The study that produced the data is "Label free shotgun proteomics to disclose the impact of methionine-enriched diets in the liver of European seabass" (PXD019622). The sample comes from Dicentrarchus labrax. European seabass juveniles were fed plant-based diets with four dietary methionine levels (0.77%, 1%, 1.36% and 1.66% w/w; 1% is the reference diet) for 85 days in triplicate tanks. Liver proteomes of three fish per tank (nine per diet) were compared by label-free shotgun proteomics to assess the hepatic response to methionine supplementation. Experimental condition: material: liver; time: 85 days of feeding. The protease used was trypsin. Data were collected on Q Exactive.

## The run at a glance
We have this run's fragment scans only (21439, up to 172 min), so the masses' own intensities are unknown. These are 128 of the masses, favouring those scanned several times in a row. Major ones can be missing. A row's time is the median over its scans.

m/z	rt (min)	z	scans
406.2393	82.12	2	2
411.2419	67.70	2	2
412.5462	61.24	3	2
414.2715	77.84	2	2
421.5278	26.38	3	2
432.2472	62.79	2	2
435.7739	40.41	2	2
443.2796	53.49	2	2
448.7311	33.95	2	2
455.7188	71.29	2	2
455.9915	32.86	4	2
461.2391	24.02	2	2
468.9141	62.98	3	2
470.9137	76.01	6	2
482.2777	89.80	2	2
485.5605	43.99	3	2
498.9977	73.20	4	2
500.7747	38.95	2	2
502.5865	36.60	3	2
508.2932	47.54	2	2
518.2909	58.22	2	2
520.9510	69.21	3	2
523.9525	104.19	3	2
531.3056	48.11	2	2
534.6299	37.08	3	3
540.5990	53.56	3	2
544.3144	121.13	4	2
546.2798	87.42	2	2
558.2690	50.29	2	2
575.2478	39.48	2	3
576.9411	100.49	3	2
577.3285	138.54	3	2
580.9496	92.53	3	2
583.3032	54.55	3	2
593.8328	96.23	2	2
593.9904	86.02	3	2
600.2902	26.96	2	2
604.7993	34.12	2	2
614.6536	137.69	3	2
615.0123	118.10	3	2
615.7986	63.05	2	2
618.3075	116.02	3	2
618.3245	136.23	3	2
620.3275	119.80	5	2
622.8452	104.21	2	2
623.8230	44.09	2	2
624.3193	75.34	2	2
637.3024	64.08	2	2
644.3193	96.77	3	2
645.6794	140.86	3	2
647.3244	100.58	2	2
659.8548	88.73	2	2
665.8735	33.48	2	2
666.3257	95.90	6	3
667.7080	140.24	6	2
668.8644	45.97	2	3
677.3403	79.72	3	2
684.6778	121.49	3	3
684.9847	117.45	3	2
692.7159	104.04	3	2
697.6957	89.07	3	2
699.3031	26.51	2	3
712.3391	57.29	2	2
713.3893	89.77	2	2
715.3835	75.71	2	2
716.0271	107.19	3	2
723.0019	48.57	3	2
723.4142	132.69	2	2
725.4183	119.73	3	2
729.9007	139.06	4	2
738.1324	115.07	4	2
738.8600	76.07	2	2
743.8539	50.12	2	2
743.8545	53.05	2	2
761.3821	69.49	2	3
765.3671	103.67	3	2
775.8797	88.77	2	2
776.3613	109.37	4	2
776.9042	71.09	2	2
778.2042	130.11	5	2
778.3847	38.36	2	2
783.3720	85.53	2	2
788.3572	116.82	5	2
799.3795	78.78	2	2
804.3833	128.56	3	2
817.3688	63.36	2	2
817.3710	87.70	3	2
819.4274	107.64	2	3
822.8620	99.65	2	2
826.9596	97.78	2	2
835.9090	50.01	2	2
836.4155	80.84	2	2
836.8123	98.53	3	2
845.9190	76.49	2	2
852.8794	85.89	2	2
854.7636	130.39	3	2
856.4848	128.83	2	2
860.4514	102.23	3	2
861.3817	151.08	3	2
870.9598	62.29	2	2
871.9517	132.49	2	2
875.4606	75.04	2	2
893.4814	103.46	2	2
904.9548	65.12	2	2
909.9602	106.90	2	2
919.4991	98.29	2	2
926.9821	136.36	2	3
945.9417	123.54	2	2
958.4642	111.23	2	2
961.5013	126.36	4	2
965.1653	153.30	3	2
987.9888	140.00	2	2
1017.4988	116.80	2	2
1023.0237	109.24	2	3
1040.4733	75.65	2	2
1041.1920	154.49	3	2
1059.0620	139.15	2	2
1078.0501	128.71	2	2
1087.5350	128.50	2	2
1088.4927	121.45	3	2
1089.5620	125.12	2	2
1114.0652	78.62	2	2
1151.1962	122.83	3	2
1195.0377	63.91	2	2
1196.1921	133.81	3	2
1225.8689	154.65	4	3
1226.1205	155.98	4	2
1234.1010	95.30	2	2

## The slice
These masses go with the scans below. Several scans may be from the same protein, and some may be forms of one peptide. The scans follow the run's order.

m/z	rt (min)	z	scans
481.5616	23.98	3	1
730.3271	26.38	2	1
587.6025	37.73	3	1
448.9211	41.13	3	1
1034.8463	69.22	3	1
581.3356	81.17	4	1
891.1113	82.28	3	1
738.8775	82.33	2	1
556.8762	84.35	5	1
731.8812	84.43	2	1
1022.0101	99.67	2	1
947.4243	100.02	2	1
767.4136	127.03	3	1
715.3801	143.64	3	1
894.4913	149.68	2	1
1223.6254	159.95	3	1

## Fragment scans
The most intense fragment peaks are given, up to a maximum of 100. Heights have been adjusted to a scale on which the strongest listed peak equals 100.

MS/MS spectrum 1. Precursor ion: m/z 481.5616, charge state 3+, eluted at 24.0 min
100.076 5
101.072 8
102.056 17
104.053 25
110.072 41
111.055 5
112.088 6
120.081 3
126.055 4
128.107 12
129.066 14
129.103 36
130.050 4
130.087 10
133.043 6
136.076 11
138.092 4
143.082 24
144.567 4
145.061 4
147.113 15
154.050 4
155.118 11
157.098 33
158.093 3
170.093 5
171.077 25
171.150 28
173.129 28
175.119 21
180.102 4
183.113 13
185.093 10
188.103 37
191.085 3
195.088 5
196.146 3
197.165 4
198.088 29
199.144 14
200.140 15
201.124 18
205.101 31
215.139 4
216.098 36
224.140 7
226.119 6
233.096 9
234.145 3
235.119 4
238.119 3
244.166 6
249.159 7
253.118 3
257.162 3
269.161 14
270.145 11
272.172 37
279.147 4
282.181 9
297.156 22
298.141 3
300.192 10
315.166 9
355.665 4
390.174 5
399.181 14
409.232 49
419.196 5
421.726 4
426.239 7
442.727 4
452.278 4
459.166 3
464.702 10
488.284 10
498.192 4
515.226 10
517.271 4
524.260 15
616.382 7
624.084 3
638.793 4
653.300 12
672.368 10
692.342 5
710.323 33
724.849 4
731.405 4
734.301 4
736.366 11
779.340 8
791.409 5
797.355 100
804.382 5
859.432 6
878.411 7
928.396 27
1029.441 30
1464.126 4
Fragment annotation:
* 102.056 = immonium E
* 104.053 = immonium M
* 110.072 = immonium H
* 112.088 = immonium R-NH3
* 145.061 = SG internal
* 158.093 = y1-NH3
* 171.150 = VV-CO internal
* 173.129 = TV-CO internal
* 175.119 = y1
* 183.113 = TV-H2O internal
* 188.103 = a2
* 198.088 = b2-H2O
* 199.144 = VV internal
* 201.124 = TV internal
* 205.101 = TM-CO internal
* 216.098 = b2
* 233.096 = TM internal
* 235.119 = HP internal
* 272.172 = y2
* 282.181 = TVV-H2O internal
* 297.156 = b3-H2O
* 298.141 = b3-NH3
* 300.192 = TVV internal
* 315.166 = b3
* 355.665 = y6++
* 390.174 = y7-H2O++
* 399.181 = y7++
* 409.232 = y3
* 419.196 = VTMS internal
* 464.702 = y8++
* 515.226 = y9++
* 524.260 = y4
* 653.300 = y5
* 710.323 = y6
* 779.340 = y7-H2O
* 797.355 = y7
* 928.396 = y8
* 1029.441 = y9
What it could be:
1) NTVVTMSGEDHPR (prob. 0.99)
From: Low density lipoprotein receptor-related protein 1Ab (LOC127376798, A0A8C4EJQ8)

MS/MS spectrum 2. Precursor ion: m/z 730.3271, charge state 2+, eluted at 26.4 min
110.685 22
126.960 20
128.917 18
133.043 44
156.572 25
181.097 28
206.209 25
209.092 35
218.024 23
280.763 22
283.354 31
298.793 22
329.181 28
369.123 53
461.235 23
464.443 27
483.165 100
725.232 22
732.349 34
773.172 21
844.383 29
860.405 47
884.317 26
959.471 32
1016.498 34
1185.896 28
Fragment annotation:
* 133.043 = immonium C(cam)
* 209.092 = b2-H2O
* 329.181 = y3-H2O
* 369.123 = b3-H2O
* 461.235 = y4
* 483.165 = b5-H2O
* 732.349 = y7
* 860.405 = y8
* 959.471 = y9
* 1016.498 = y10
What it could be:
1) EPC[Carbamidomethyl]GGVQEAANEAK (prob. 0.90)
From: VWFA domain-containing protein (col6a1, A0A8P4GLQ6)

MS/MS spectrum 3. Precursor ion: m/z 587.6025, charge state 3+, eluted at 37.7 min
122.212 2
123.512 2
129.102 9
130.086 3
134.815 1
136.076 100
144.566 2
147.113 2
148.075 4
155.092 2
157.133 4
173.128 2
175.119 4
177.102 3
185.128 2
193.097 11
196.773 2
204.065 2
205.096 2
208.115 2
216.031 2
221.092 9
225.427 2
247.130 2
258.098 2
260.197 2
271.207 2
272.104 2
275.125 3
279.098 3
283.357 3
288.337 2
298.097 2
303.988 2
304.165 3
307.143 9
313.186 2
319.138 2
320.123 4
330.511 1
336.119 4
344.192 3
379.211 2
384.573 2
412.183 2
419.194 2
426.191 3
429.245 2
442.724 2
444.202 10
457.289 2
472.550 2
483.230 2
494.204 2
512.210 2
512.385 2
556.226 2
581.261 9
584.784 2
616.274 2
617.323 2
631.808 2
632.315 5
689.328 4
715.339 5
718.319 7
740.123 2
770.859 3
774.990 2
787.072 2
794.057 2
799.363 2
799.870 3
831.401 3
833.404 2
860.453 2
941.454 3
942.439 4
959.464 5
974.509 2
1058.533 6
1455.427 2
Fragment annotation:
* 129.102 = y1-H2O
* 130.086 = y1-NH3
* 136.076 = immonium Y
* 147.113 = y1
* 177.102 = GF-CO internal
* 193.097 = a2
* 205.096 = GF internal
* 221.092 = b2
* 247.130 = HH-CO internal
* 275.125 = HH internal
* 279.098 = YD internal
* 298.097 = HC[Carbamidomethyl] internal
* 304.165 = GFV internal
* 307.143 = y2
* 320.123 = DGF internal
* 336.119 = GYD internal
* 379.211 = QLH internal
* 412.183 = HHH internal
* 419.194 = DGFV internal
* 426.191 = y3-H2O
* 444.202 = y3
* 581.261 = y4
* 631.808 = y10++
* 689.328 = y11++
* 718.319 = y5
* 770.859 = y12++
* 799.363 = y13++
* 799.870 = y13++ iso1
* 831.401 = y6
* 942.439 = y7-NH3
* 959.464 = y7
* 1058.533 = y8
What it could be:
1) YGYDGFVQLHHHC[Carbamidomethyl]K (prob. 0.99)
From: 2-amino-3-carboxymuconate-6-semialdehyde decarboxylase (acmsd, A0A8C4F9M6)

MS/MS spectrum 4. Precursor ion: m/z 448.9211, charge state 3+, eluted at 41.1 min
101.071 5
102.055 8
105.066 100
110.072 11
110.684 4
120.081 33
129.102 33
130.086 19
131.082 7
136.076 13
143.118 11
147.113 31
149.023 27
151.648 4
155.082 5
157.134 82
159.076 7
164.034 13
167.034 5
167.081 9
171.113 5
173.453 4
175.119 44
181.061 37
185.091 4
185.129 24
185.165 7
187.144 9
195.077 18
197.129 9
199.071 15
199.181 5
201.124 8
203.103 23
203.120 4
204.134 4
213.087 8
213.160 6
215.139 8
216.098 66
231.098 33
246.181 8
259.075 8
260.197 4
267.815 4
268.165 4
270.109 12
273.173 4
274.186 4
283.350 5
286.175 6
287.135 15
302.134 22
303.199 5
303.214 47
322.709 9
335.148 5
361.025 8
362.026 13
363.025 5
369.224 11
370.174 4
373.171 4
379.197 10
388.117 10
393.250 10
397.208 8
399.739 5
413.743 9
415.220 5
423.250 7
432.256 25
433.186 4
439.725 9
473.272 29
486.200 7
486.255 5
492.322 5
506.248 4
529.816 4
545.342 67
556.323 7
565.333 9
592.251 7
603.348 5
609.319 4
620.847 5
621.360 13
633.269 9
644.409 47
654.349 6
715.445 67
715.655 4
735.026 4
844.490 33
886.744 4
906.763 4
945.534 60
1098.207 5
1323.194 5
Fragment annotation:
* 101.071 = immonium Q
* 102.055 = immonium E
* 175.119 = y1
* 199.071 = b2-NH3
* 216.098 = b2
* 268.165 = AIT-H2O internal
* 270.109 = b3-NH3
* 273.173 = y4++
* 286.175 = AIT internal
* 287.135 = b3
* 302.134 = TEA internal
* 303.214 = y2
* 322.709 = y5++
* 413.743 = y7-H2O++
* 415.220 = AITE internal
* 432.256 = y3
* 473.272 = y8++
* 529.816 = y9++
* 545.342 = y4
* 556.323 = y10-H2O++
* 565.333 = y10++
* 620.847 = y11-NH3++
* 644.409 = y5
* 715.445 = y6
* 844.490 = y7
* 945.534 = y8
What it could be:
1) SQAITEAVLEKR (prob. 0.99)
From: VWFA domain-containing protein (col6a1, A0A8P4GLQ6)

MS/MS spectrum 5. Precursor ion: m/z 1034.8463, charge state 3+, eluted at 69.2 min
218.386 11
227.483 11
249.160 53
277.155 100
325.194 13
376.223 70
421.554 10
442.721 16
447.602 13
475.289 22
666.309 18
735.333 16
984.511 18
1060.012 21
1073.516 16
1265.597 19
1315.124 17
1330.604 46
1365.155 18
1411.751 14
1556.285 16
Fragment annotation:
* 249.160 = a2
* 277.155 = b2
* 376.223 = b3
* 475.289 = b4
* 984.511 = b9
* 1060.012 = y20++
* 1073.516 = y11
* 1330.604 = y13
What it could be:
1) YIVVVTDGHPITGYKEPC[Carbamidomethyl]GGVQEAANEAK (prob. 0.60)
2) something else (prob. 0.40)
From: VWFA domain-containing protein (col6a1, A0A8P4GLQ6), if the peptide is right

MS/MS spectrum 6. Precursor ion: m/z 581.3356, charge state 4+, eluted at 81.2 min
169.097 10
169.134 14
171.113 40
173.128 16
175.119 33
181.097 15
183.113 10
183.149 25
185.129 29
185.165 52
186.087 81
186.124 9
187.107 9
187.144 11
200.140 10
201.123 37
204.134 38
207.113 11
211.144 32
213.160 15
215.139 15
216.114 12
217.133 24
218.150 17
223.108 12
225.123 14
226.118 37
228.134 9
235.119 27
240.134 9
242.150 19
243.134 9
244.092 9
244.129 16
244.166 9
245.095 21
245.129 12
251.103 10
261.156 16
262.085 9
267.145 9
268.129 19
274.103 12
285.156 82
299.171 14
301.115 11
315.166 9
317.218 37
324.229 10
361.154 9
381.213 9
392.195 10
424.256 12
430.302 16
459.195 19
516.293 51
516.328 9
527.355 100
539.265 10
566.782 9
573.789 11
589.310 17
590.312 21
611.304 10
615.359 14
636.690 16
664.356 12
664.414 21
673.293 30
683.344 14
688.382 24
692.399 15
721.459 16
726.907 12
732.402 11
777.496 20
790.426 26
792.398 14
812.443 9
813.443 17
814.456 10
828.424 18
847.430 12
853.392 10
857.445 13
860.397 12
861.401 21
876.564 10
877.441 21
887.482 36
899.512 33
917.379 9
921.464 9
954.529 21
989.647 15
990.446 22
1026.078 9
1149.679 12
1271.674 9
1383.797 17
Fragment annotation:
* 186.087 = b2
* 186.124 = y2-H2O
* 187.107 = y2-NH3
* 204.134 = y2
* 267.145 = b3-H2O
* 268.129 = b3-NH3
* 285.156 = b3
* 299.171 = IQG internal
* 317.218 = y3
* 324.229 = PIL internal
* 381.213 = b4-NH3
* 430.302 = y4
* 527.355 = y5
* 664.414 = y6
* 692.399 = y12++
* 777.496 = y7
* 876.564 = y8
* 954.529 = y17-NH3++
* 989.647 = y9
* 1149.679 = y10
* 1383.797 = y12
What it could be:
1) NAVIQGLDKPHC[Carbamidomethyl]LVLHPILGK (prob. 0.50)
2) NAVIQGLDKPHC[Carbamidomethyl]LVLHPLLGK (prob. 0.50)
From: Low density lipoprotein receptor-related protein 1Ab (LOC127376798, A0A8C4EJQ8)

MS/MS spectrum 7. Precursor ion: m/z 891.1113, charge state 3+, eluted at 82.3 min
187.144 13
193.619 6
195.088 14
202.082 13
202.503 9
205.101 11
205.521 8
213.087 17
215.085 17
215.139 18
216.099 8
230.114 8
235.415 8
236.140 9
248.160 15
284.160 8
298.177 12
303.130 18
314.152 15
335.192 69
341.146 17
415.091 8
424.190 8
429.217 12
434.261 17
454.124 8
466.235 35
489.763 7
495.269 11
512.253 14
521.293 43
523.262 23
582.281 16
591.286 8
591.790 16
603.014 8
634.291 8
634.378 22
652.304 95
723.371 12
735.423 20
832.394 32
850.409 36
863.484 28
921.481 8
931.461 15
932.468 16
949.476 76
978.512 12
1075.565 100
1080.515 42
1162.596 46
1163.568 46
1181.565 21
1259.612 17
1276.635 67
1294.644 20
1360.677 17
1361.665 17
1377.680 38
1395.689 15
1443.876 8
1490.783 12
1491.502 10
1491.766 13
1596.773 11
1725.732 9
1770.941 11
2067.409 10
Fragment annotation:
* 187.144 = TL-CO internal
* 195.088 = b2
* 202.082 = NS internal
* 213.087 = PD internal
* 215.139 = TL internal
* 216.099 = TN internal
* 230.114 = TQ internal
* 248.160 = y2
* 298.177 = PTV internal
* 303.130 = TNS internal
* 335.192 = y3
* 341.146 = PDQ internal
* 424.190 = b4
* 429.217 = PTVM internal
* 434.261 = y4
* 466.235 = b9-H2O++
* 489.763 = y9++
* 495.269 = a5
* 521.293 = y5
* 523.262 = b5
* 582.281 = b11-H2O++
* 591.286 = b11++
* 634.291 = b6-H2O
* 634.378 = y6
* 652.304 = b6
* 735.423 = y7
* 832.394 = b8-H2O
* 850.409 = b8
* 863.484 = y8
* 921.481 = a9
* 931.461 = b9-H2O
* 932.468 = b9-H2O iso1
* 949.476 = b9
* 978.512 = y9
* 1075.565 = y10
* 1080.515 = b10
* 1162.596 = y11
* 1181.565 = b11
* 1259.612 = y12-NH3
* 1276.635 = y12
* 1294.644 = b12
* 1377.680 = y13
* 1395.689 = b13
* 1490.783 = y14
* 1596.773 = b15
What it could be:
1) HGTQVEPTVMTLTNSPDQTLSVSTK (prob. 0.99)
From: Complement component C8 gamma chain (CO8G, E6ZIH6)

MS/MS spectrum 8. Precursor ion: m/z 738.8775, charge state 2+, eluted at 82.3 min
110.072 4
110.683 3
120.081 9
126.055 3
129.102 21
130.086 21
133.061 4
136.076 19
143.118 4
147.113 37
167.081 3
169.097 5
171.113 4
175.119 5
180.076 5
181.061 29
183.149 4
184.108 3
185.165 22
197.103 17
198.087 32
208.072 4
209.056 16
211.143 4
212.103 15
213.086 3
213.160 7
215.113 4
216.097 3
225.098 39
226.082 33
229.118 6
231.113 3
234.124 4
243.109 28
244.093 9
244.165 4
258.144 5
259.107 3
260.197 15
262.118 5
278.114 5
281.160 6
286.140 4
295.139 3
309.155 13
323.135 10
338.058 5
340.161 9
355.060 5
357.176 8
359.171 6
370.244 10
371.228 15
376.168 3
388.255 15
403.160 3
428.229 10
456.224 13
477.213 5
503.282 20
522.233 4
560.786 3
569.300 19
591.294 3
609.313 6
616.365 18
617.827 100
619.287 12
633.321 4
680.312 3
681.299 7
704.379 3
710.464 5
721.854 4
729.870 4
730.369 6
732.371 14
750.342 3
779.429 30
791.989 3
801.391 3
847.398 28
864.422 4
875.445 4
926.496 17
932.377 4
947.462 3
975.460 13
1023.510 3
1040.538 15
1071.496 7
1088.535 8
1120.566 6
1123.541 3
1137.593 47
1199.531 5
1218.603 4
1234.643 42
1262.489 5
Fragment annotation:
* 120.081 = immonium F
* 129.102 = y1-H2O
* 130.086 = y1-NH3
* 136.076 = immonium Y
* 147.113 = y1
* 184.108 = NP-CO internal
* 212.103 = NP internal
* 215.113 = a2
* 216.097 = DQ-CO internal
* 225.098 = b2-H2O
* 226.082 = b2-NH3
* 229.118 = ID internal
* 234.124 = NF-CO internal
* 243.109 = b2
* 244.093 = DQ internal
* 260.197 = y2
* 262.118 = NF internal
* 309.155 = NPP internal
* 323.135 = b3-NH3
* 340.161 = b3
* 357.176 = IDQ internal
* 359.171 = PNF internal
* 370.244 = y3-H2O
* 371.228 = y3-NH3
* 388.255 = y3
* 456.224 = PPNF internal
* 503.282 = y4
* 522.233 = PNFY internal
* 560.786 = y9-NH3++
* 569.300 = y9++
* 609.313 = y10-NH3++
* 616.365 = y5
* 617.827 = y10++
* 619.287 = PPNFY internal
* 680.312 = b6-H2O
* 681.299 = b6-NH3
* 729.870 = prec-H2O++
* 730.369 = prec-NH3++
* 732.371 = PPNFYI internal
* 750.342 = PNFYID internal
* 779.429 = y6
* 926.496 = y7
* 1023.510 = y8-NH3
* 1040.538 = y8
* 1071.496 = b9-H2O
* 1120.566 = y9-NH3
* 1137.593 = y9
* 1234.643 = y10
What it could be:
1) QNPPNFYIDQIK (prob. 0.99)
From: VWFA domain-containing protein (col6a1, A0A8P4GLQ6)

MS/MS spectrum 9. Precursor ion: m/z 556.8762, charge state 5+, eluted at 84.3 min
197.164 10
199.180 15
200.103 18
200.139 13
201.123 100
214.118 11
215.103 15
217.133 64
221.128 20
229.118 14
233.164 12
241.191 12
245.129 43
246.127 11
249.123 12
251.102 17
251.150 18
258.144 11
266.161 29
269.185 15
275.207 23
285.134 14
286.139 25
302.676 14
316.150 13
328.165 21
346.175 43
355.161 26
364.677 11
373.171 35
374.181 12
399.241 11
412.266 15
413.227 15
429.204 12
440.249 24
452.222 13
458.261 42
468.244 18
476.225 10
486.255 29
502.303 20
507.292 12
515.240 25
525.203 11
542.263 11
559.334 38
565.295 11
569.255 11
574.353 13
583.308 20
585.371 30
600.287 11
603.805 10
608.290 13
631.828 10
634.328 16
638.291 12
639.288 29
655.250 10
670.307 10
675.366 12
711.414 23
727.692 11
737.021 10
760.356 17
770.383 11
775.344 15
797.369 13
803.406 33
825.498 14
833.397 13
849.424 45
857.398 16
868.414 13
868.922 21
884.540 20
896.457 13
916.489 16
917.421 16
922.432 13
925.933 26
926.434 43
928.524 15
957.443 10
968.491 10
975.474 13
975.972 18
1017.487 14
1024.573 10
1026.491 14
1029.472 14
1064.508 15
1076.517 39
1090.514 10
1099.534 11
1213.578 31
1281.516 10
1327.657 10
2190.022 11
Fragment annotation:
* 201.123 = b2
* 275.207 = y2
* 286.139 = LDG internal
* 316.150 = b3
* 328.165 = PFT-H2O internal
* 346.175 = PFT internal
* 355.161 = b4-H2O
* 373.171 = b4
* 412.266 = y3
* 413.227 = FHK internal
* 452.222 = SNHI internal
* 458.261 = a5
* 468.244 = b5-H2O
* 486.255 = b5
* 559.334 = y4
* 565.295 = b6-H2O
* 583.308 = b6
* 803.406 = y6
* 868.414 = y14++
* 868.922 = y14++ iso1
* 916.489 = y7
* 917.421 = y15-NH3++
* 925.933 = y15++
* 926.434 = y15++ iso1
* 975.474 = y16++
* 975.972 = y16++ iso1
* 1076.517 = y8
* 1090.514 = y18-H2O++
* 1099.534 = y18++
* 1213.578 = y9
What it could be:
1) SLDGIPFTVDASNHIHC[Carbamidomethyl]IEDFHKK (prob. 0.99)
From: LIM domain containing preferred translocation partner in lipoma (lpp, A0A8C4HKB3)

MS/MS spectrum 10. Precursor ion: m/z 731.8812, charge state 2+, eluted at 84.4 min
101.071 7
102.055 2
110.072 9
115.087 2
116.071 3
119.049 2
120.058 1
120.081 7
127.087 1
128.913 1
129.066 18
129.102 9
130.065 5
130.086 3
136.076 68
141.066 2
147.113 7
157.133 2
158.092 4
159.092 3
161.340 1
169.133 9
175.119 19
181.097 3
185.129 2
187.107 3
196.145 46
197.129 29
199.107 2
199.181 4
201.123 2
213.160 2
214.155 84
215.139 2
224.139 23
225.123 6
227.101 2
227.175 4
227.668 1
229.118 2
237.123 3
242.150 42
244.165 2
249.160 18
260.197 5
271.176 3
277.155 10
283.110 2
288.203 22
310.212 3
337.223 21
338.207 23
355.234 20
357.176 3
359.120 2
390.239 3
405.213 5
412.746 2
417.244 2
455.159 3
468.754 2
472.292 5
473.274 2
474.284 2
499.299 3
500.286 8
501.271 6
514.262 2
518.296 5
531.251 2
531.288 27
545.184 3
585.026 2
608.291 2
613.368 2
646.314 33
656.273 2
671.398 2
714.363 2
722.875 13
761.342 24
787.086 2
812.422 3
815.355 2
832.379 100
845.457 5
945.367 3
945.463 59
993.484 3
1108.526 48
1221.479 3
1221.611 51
Fragment annotation:
* 101.071 = a1
* 102.055 = immonium E
* 136.076 = immonium Y
* 157.133 = IA-CO internal
* 158.092 = y1-NH3
* 175.119 = y1
* 185.129 = IA internal
* 199.181 = IL-CO internal
* 214.155 = a2
* 224.139 = b2-H2O
* 225.123 = b2-NH3
* 227.175 = IL internal
* 242.150 = b2
* 249.160 = LY-CO internal
* 271.176 = y2-NH3
* 277.155 = LY internal
* 288.203 = y2
* 337.223 = b3-H2O
* 338.207 = b3-NH3
* 355.234 = b3
* 357.176 = NEI internal
* 359.120 = DNE internal
* 390.239 = ILY internal
* 417.244 = y3
* 500.286 = b4-H2O
* 501.271 = b4-NH3
* 514.262 = y4-NH3
* 518.296 = b4
* 531.288 = y4
* 613.368 = b5-H2O
* 646.314 = y5
* 722.875 = prec-H2O++
* 761.342 = y6
* 815.355 = y7-NH3
* 832.379 = y7
* 945.463 = y8
* 1108.526 = y9
* 1221.611 = y10
What it could be:
1) QILYIADDNEIR (prob. 0.99)
From: Low density lipoprotein receptor-related protein 1Ab (LOC127376798, A0A8C4EJQ8)

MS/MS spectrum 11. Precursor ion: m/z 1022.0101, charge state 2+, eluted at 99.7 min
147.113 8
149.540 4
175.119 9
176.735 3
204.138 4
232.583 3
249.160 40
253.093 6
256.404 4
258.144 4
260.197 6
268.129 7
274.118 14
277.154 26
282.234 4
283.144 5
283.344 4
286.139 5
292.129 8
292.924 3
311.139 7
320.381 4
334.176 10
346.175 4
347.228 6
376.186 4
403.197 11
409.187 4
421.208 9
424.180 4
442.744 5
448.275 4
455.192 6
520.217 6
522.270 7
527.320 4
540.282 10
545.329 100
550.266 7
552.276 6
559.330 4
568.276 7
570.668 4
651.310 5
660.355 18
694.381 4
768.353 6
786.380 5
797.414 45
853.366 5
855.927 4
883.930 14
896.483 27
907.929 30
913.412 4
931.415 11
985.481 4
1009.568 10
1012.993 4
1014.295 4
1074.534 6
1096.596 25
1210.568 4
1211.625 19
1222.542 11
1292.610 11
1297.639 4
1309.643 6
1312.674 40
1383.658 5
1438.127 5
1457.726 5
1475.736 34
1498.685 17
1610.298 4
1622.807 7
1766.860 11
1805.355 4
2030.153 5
Fragment annotation:
* 147.113 = y1
* 249.160 = a2
* 253.093 = HD internal
* 258.144 = LGS internal
* 260.197 = y2
* 268.129 = PTS-H2O internal
* 274.118 = GSF-H2O internal
* 277.154 = b2
* 283.144 = FY-CO internal
* 286.139 = PTS internal
* 292.129 = GSF internal
* 311.139 = FY internal
* 334.176 = b3
* 347.228 = y3
* 403.197 = b4-H2O
* 421.208 = b4
* 448.275 = y4
* 455.192 = GSFY internal
* 527.320 = y5-H2O
* 540.282 = a5
* 545.329 = y5
* 550.266 = b5-H2O
* 568.276 = b5
* 660.355 = y6
* 797.414 = y7
* 883.930 = y16++
* 896.483 = y8
* 1009.568 = y9
* 1012.993 = prec-H2O++
* 1096.596 = y10
* 1211.625 = y11
* 1312.674 = y12
* 1383.658 = b12
* 1457.726 = y13-H2O
* 1475.736 = y13
* 1498.685 = b13
* 1622.807 = y14
* 1766.860 = y16
What it could be:
1) YLGSFYTDSLVHDPTSLK (prob. 0.99)
From: 2-amino-3-carboxymuconate-6-semialdehyde decarboxylase (acmsd, A0A8C4F9M6)

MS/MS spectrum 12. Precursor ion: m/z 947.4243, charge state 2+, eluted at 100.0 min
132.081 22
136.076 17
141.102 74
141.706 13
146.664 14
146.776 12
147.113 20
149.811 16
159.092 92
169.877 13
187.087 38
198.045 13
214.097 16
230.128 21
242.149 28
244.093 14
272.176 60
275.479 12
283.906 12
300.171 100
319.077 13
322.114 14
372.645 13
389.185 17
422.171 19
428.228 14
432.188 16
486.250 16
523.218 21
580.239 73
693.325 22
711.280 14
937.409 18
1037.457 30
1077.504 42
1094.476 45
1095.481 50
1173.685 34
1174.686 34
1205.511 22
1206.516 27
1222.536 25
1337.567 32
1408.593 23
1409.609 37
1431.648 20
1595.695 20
Fragment annotation:
* 147.113 = y1
* 159.092 = immonium W
* 242.149 = QI internal
* 244.093 = DQ internal
* 272.176 = a2
* 300.171 = b2
* 422.171 = y3
* 432.188 = IGTC[Carbamidomethyl] internal
* 486.250 = b3
* 523.218 = y4
* 580.239 = y5
* 693.325 = y6
* 1037.457 = y9
* 1094.476 = y10
* 1095.481 = y10 iso1
* 1205.511 = y11-NH3
* 1206.516 = y11-NH3 iso1
* 1222.536 = y11
* 1337.567 = y12
* 1408.593 = y13
What it could be:
1) LWWADQGTDQIGTC[Carbamidomethyl]DK (prob. 0.99)
From: Low density lipoprotein receptor-related protein 1Ab (LOC127376798, A0A8C4EJQ8)

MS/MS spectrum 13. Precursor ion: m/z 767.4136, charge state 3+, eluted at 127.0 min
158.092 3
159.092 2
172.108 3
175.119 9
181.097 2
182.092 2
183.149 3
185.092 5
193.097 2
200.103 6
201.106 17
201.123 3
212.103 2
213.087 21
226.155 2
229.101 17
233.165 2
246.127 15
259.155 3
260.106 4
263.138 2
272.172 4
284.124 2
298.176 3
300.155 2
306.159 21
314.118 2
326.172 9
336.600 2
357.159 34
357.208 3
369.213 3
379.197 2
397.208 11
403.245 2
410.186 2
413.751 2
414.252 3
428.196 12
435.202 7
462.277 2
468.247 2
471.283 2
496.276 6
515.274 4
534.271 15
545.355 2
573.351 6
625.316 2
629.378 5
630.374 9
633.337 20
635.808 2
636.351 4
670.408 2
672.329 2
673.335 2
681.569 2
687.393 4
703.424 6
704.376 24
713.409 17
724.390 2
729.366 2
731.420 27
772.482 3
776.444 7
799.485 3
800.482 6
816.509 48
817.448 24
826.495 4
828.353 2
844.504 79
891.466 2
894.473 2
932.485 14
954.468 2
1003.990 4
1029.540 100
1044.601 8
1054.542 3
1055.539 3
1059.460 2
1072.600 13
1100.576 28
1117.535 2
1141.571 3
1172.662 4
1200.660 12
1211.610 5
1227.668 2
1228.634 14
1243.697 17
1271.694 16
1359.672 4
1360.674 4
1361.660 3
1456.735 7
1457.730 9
Fragment annotation:
* 158.092 = y1-NH3
* 172.108 = QA-CO internal
* 175.119 = y1
* 185.092 = PD-CO internal
* 200.103 = QA internal
* 201.106 = PM-CO internal
* 213.087 = PD internal
* 229.101 = PM internal
* 260.106 = MQ internal
* 284.124 = APD internal
* 300.155 = DLA internal
* 306.159 = y2
* 326.172 = PDL internal
* 357.159 = PMQ internal
* 357.208 = b7-H2O++
* 369.213 = GTLP internal
* 397.208 = APDL internal
* 403.245 = b3
* 413.751 = b8-H2O++
* 428.196 = PMQA internal
* 435.202 = y3
* 462.277 = b9-H2O++
* 471.283 = b9++
* 496.276 = PDLAV internal
* 515.274 = y9++
* 534.271 = y4
* 545.355 = a5
* 573.351 = b5
* 630.374 = b6
* 633.337 = y5
* 636.351 = b12++
* 703.424 = a7
* 704.376 = y6
* 713.409 = b7-H2O
* 731.420 = b7
* 816.509 = a8
* 826.495 = b8-H2O
* 844.504 = b8
* 932.485 = y8
* 1029.540 = y9
* 1044.601 = a10
* 1072.600 = b10
* 1100.576 = y10
* 1172.662 = a11
* 1200.660 = b11
* 1211.610 = y11-NH3
* 1228.634 = y11
* 1243.697 = a12
* 1271.694 = b12
* 1359.672 = y12
* 1360.674 = y12 iso1
* 1456.735 = y13
* 1457.730 = y13 iso1
What it could be:
1) RFVGLGTLPMQAPDLAVVEMR (prob. 0.99)
From: 2-amino-3-carboxymuconate-6-semialdehyde decarboxylase (acmsd, A0A8C4F9M6)

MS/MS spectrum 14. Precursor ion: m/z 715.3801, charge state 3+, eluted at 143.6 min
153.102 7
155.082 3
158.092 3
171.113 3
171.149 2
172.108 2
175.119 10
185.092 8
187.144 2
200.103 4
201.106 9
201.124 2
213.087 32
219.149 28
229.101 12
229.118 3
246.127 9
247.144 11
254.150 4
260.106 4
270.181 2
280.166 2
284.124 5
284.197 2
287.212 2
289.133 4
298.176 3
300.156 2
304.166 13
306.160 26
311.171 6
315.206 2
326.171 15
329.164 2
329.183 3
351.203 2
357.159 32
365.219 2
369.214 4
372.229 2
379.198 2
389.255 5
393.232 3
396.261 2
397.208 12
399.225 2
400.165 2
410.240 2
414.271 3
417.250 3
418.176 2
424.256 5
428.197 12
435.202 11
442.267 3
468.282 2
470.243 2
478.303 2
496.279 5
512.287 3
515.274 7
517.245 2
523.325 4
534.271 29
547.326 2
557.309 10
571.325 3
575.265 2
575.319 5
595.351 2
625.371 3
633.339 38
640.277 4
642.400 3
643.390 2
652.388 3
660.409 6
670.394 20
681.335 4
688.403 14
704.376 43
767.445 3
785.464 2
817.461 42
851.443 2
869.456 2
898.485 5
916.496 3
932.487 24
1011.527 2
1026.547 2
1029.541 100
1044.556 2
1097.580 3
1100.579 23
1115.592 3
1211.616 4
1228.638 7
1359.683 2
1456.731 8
Against scan 13, the neutral mass is about 156.10 Da lighter. Shared peaks include that scan's y6, y8, y9, y9++, y10, y11, y12 and y13. Moved by the same mass: that scan's b3 to 247.144 (b2 here), b5 to 417.250 (b4 here), b7 to 575.319 (b6 here), b8 to 688.403 (b7 here), b10 to 916.496 (b9 here).
Fragment annotation:
* 158.092 = y1-NH3
* 171.113 = GL internal
* 172.108 = QA-CO internal
* 175.119 = y1
* 185.092 = PD-CO internal
* 200.103 = QA internal
* 201.106 = PM-CO internal
* 201.124 = DL-CO internal
* 213.087 = PD internal
* 219.149 = a2
* 229.101 = PM internal
* 229.118 = DL internal
* 247.144 = b2
* 260.106 = MQ internal
* 270.181 = VGL internal
* 284.124 = APD internal
* 284.197 = LAV internal
* 289.133 = y2-NH3
* 300.156 = DLA internal
* 304.166 = b3
* 306.160 = y2
* 326.171 = PDL internal
* 329.183 = GLGT internal
* 357.159 = PMQ internal
* 369.214 = GTLP internal
* 389.255 = a4
* 397.208 = APDL internal
* 399.225 = DLAV internal
* 417.250 = b4
* 418.176 = y3-NH3
* 428.197 = PMQA internal
* 435.202 = y3
* 470.243 = LPMQ internal
* 496.279 = PDLAV internal
* 515.274 = y9++
* 517.245 = y4-NH3
* 534.271 = y4
* 547.326 = a6
* 557.309 = b6-H2O
* 575.319 = b6
* 633.339 = y5
* 640.277 = PMQAPD internal
* 660.409 = a7
* 670.394 = b7-H2O
* 688.403 = b7
* 704.376 = y6
* 767.445 = b8-H2O
* 785.464 = b8
* 817.461 = y7
* 898.485 = b9-H2O
* 916.496 = b9
* 932.487 = y8
* 1011.527 = y9-H2O
* 1026.547 = b10-H2O
* 1029.541 = y9
* 1044.556 = b10
* 1097.580 = b11-H2O
* 1100.579 = y10
* 1115.592 = b11
* 1211.616 = y11-NH3
* 1228.638 = y11
* 1359.683 = y12
* 1456.731 = y13
What it could be:
1) FVGLGTLPMQAPDLAVVEMR (prob. 0.99)
From: 2-amino-3-carboxymuconate-6-semialdehyde decarboxylase (acmsd, A0A8C4F9M6)

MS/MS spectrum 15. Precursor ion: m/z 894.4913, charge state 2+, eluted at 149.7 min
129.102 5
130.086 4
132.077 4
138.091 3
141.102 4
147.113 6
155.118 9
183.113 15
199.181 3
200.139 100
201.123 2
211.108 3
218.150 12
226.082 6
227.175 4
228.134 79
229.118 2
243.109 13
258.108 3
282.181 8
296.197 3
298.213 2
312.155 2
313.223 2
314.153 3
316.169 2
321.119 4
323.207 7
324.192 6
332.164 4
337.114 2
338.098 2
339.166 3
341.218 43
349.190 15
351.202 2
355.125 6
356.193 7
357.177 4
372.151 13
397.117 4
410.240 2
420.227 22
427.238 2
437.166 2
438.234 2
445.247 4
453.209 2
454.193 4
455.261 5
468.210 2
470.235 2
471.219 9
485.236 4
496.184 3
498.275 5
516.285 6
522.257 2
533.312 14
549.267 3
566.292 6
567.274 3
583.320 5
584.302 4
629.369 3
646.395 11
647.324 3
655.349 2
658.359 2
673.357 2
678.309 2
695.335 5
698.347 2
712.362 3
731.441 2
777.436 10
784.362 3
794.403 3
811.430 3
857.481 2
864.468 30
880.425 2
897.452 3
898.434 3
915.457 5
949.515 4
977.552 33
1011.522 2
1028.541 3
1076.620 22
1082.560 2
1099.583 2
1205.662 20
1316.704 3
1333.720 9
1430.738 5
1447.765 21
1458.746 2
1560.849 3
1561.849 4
Fragment annotation:
* 129.102 = y1-H2O
* 130.086 = y1-NH3
* 147.113 = y1
* 199.181 = LI-CO internal
* 200.139 = a2
* 201.123 = y2-NH3
* 211.108 = b2-NH3
* 218.150 = y2
* 227.175 = LI internal
* 228.134 = b2
* 229.118 = EV internal
* 243.109 = NQ internal
* 258.108 = QE internal
* 298.213 = LLA internal
* 313.223 = a3
* 316.169 = LAM internal
* 323.207 = b3-H2O
* 324.192 = b3-NH3
* 332.164 = y3-NH3
* 339.166 = QEV-H2O internal
* 341.218 = b3
* 349.190 = y3
* 356.193 = INQ internal
* 357.177 = QEV internal
* 372.151 = NQE internal
* 420.227 = y4
* 438.234 = b4-NH3
* 445.247 = LSML internal
* 455.261 = b4
* 471.219 = NQEV internal
* 485.236 = INQE internal
* 516.285 = y5-NH3
* 533.312 = y5
* 566.292 = b5-NH3
* 583.320 = b5
* 629.369 = y6-NH3
* 646.395 = y6
* 658.359 = y12-H2O++
* 695.335 = b6-NH3
* 712.362 = b6
* 777.436 = y7
* 794.403 = b7-NH3
* 811.430 = b7
* 864.468 = y8
* 977.552 = y9
* 1076.620 = y10
* 1205.662 = y11
* 1316.704 = y12-NH3
* 1333.720 = y12
* 1430.738 = y13-NH3
* 1447.765 = y13
* 1560.849 = y14
* 1561.849 = y14 iso1
What it could be:
1) NLINQEVLSMLLAMAK (prob. 0.99)
From: Glucose-6-phosphate isomerase (gpia, A0A8C4GXS2)

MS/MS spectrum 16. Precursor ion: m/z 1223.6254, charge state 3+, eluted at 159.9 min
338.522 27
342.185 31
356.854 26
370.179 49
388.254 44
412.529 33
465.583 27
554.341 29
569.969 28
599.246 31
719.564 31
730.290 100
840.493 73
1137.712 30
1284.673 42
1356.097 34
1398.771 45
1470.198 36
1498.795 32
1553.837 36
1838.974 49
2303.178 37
Fragment annotation:
* 342.185 = a3
* 370.179 = b3
* 388.254 = y3
* 599.246 = b5
* 730.290 = b6
* 840.493 = y7
* 1284.673 = y11
* 1553.837 = y14
* 1838.974 = y17
What it could be:
1) C[Pyro-carbamidomethyl]LLDNMEGVFLVVDEIIDGGVILESDPQQVLQK (prob. 0.40)
2) something else (prob. 0.60)
From: Coatomer subunit zeta (copz2, A0A8C4INY9), if the peptide is right

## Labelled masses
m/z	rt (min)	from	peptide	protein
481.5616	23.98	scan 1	NTVVTMSGEDHPR	Low density lipoprotein receptor-related protein 1Ab (A0A8C4EJQ8)
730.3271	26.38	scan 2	EPC[Carbamidomethyl]GGVQEAANEAK	col6a1
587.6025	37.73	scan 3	YGYDGFVQLHHHC[Carbamidomethyl]K	acmsd
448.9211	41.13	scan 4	SQAITEAVLEKR	col6a1
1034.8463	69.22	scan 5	YIVVVTDGHPITGYKEPC[Carbamidomethyl]GGVQEAANEAK (uncertain)	col6a1, if the peptide is right
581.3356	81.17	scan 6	NAVIQGLDKPHC[Carbamidomethyl]LVLHPILGK (I or L uncertain)	Low density lipoprotein receptor-related protein 1Ab (A0A8C4EJQ8)
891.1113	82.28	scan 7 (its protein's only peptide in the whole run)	HGTQVEPTVMTLTNSPDQTLSVSTK	CO8G (rests on one peptide)
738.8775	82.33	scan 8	QNPPNFYIDQIK	col6a1
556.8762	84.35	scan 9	SLDGIPFTVDASNHIHC[Carbamidomethyl]IEDFHKK	lpp
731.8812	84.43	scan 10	QILYIADDNEIR	Low density lipoprotein receptor-related protein 1Ab (A0A8C4EJQ8)
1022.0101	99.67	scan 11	YLGSFYTDSLVHDPTSLK	acmsd
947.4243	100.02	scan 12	LWWADQGTDQIGTC[Carbamidomethyl]DK	Low density lipoprotein receptor-related protein 1Ab (A0A8C4EJQ8)
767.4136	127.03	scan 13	RFVGLGTLPMQAPDLAVVEMR	acmsd
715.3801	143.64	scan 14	FVGLGTLPMQAPDLAVVEMR	acmsd
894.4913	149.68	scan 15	NLINQEVLSMLLAMAK	gpia
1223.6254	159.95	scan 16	C[Pyro-carbamidomethyl]LLDNMEGVFLVVDEIIDGGVILESDPQQVLQK (only a guess)	copz2, if the peptide is right

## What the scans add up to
- Scans 1, 6, 10 and 12: 4 peptides of Low density lipoprotein receptor-related protein 1Ab (LOC127376798, A0A8C4EJQ8). These scans cover residues 1696-1716, 1800-1815, 2321-2333 and 3871-3882 of its 4566 residues.
- Scans 2, 4 and 8: 3 peptides of VWFA domain-containing protein (col6a1, A0A8P4GLQ6). These scans cover residues 48-59, 163-176 and 929-940 of its 1009 residues. Scan 5 may belong here too.
- Scans 3, 11, 13 and 14: 4 peptides of 2-amino-3-carboxymuconate-6-semialdehyde decarboxylase (acmsd, A0A8C4F9M6). These scans cover residues 21-34, 110-130 and 258-275 of its 336 residues.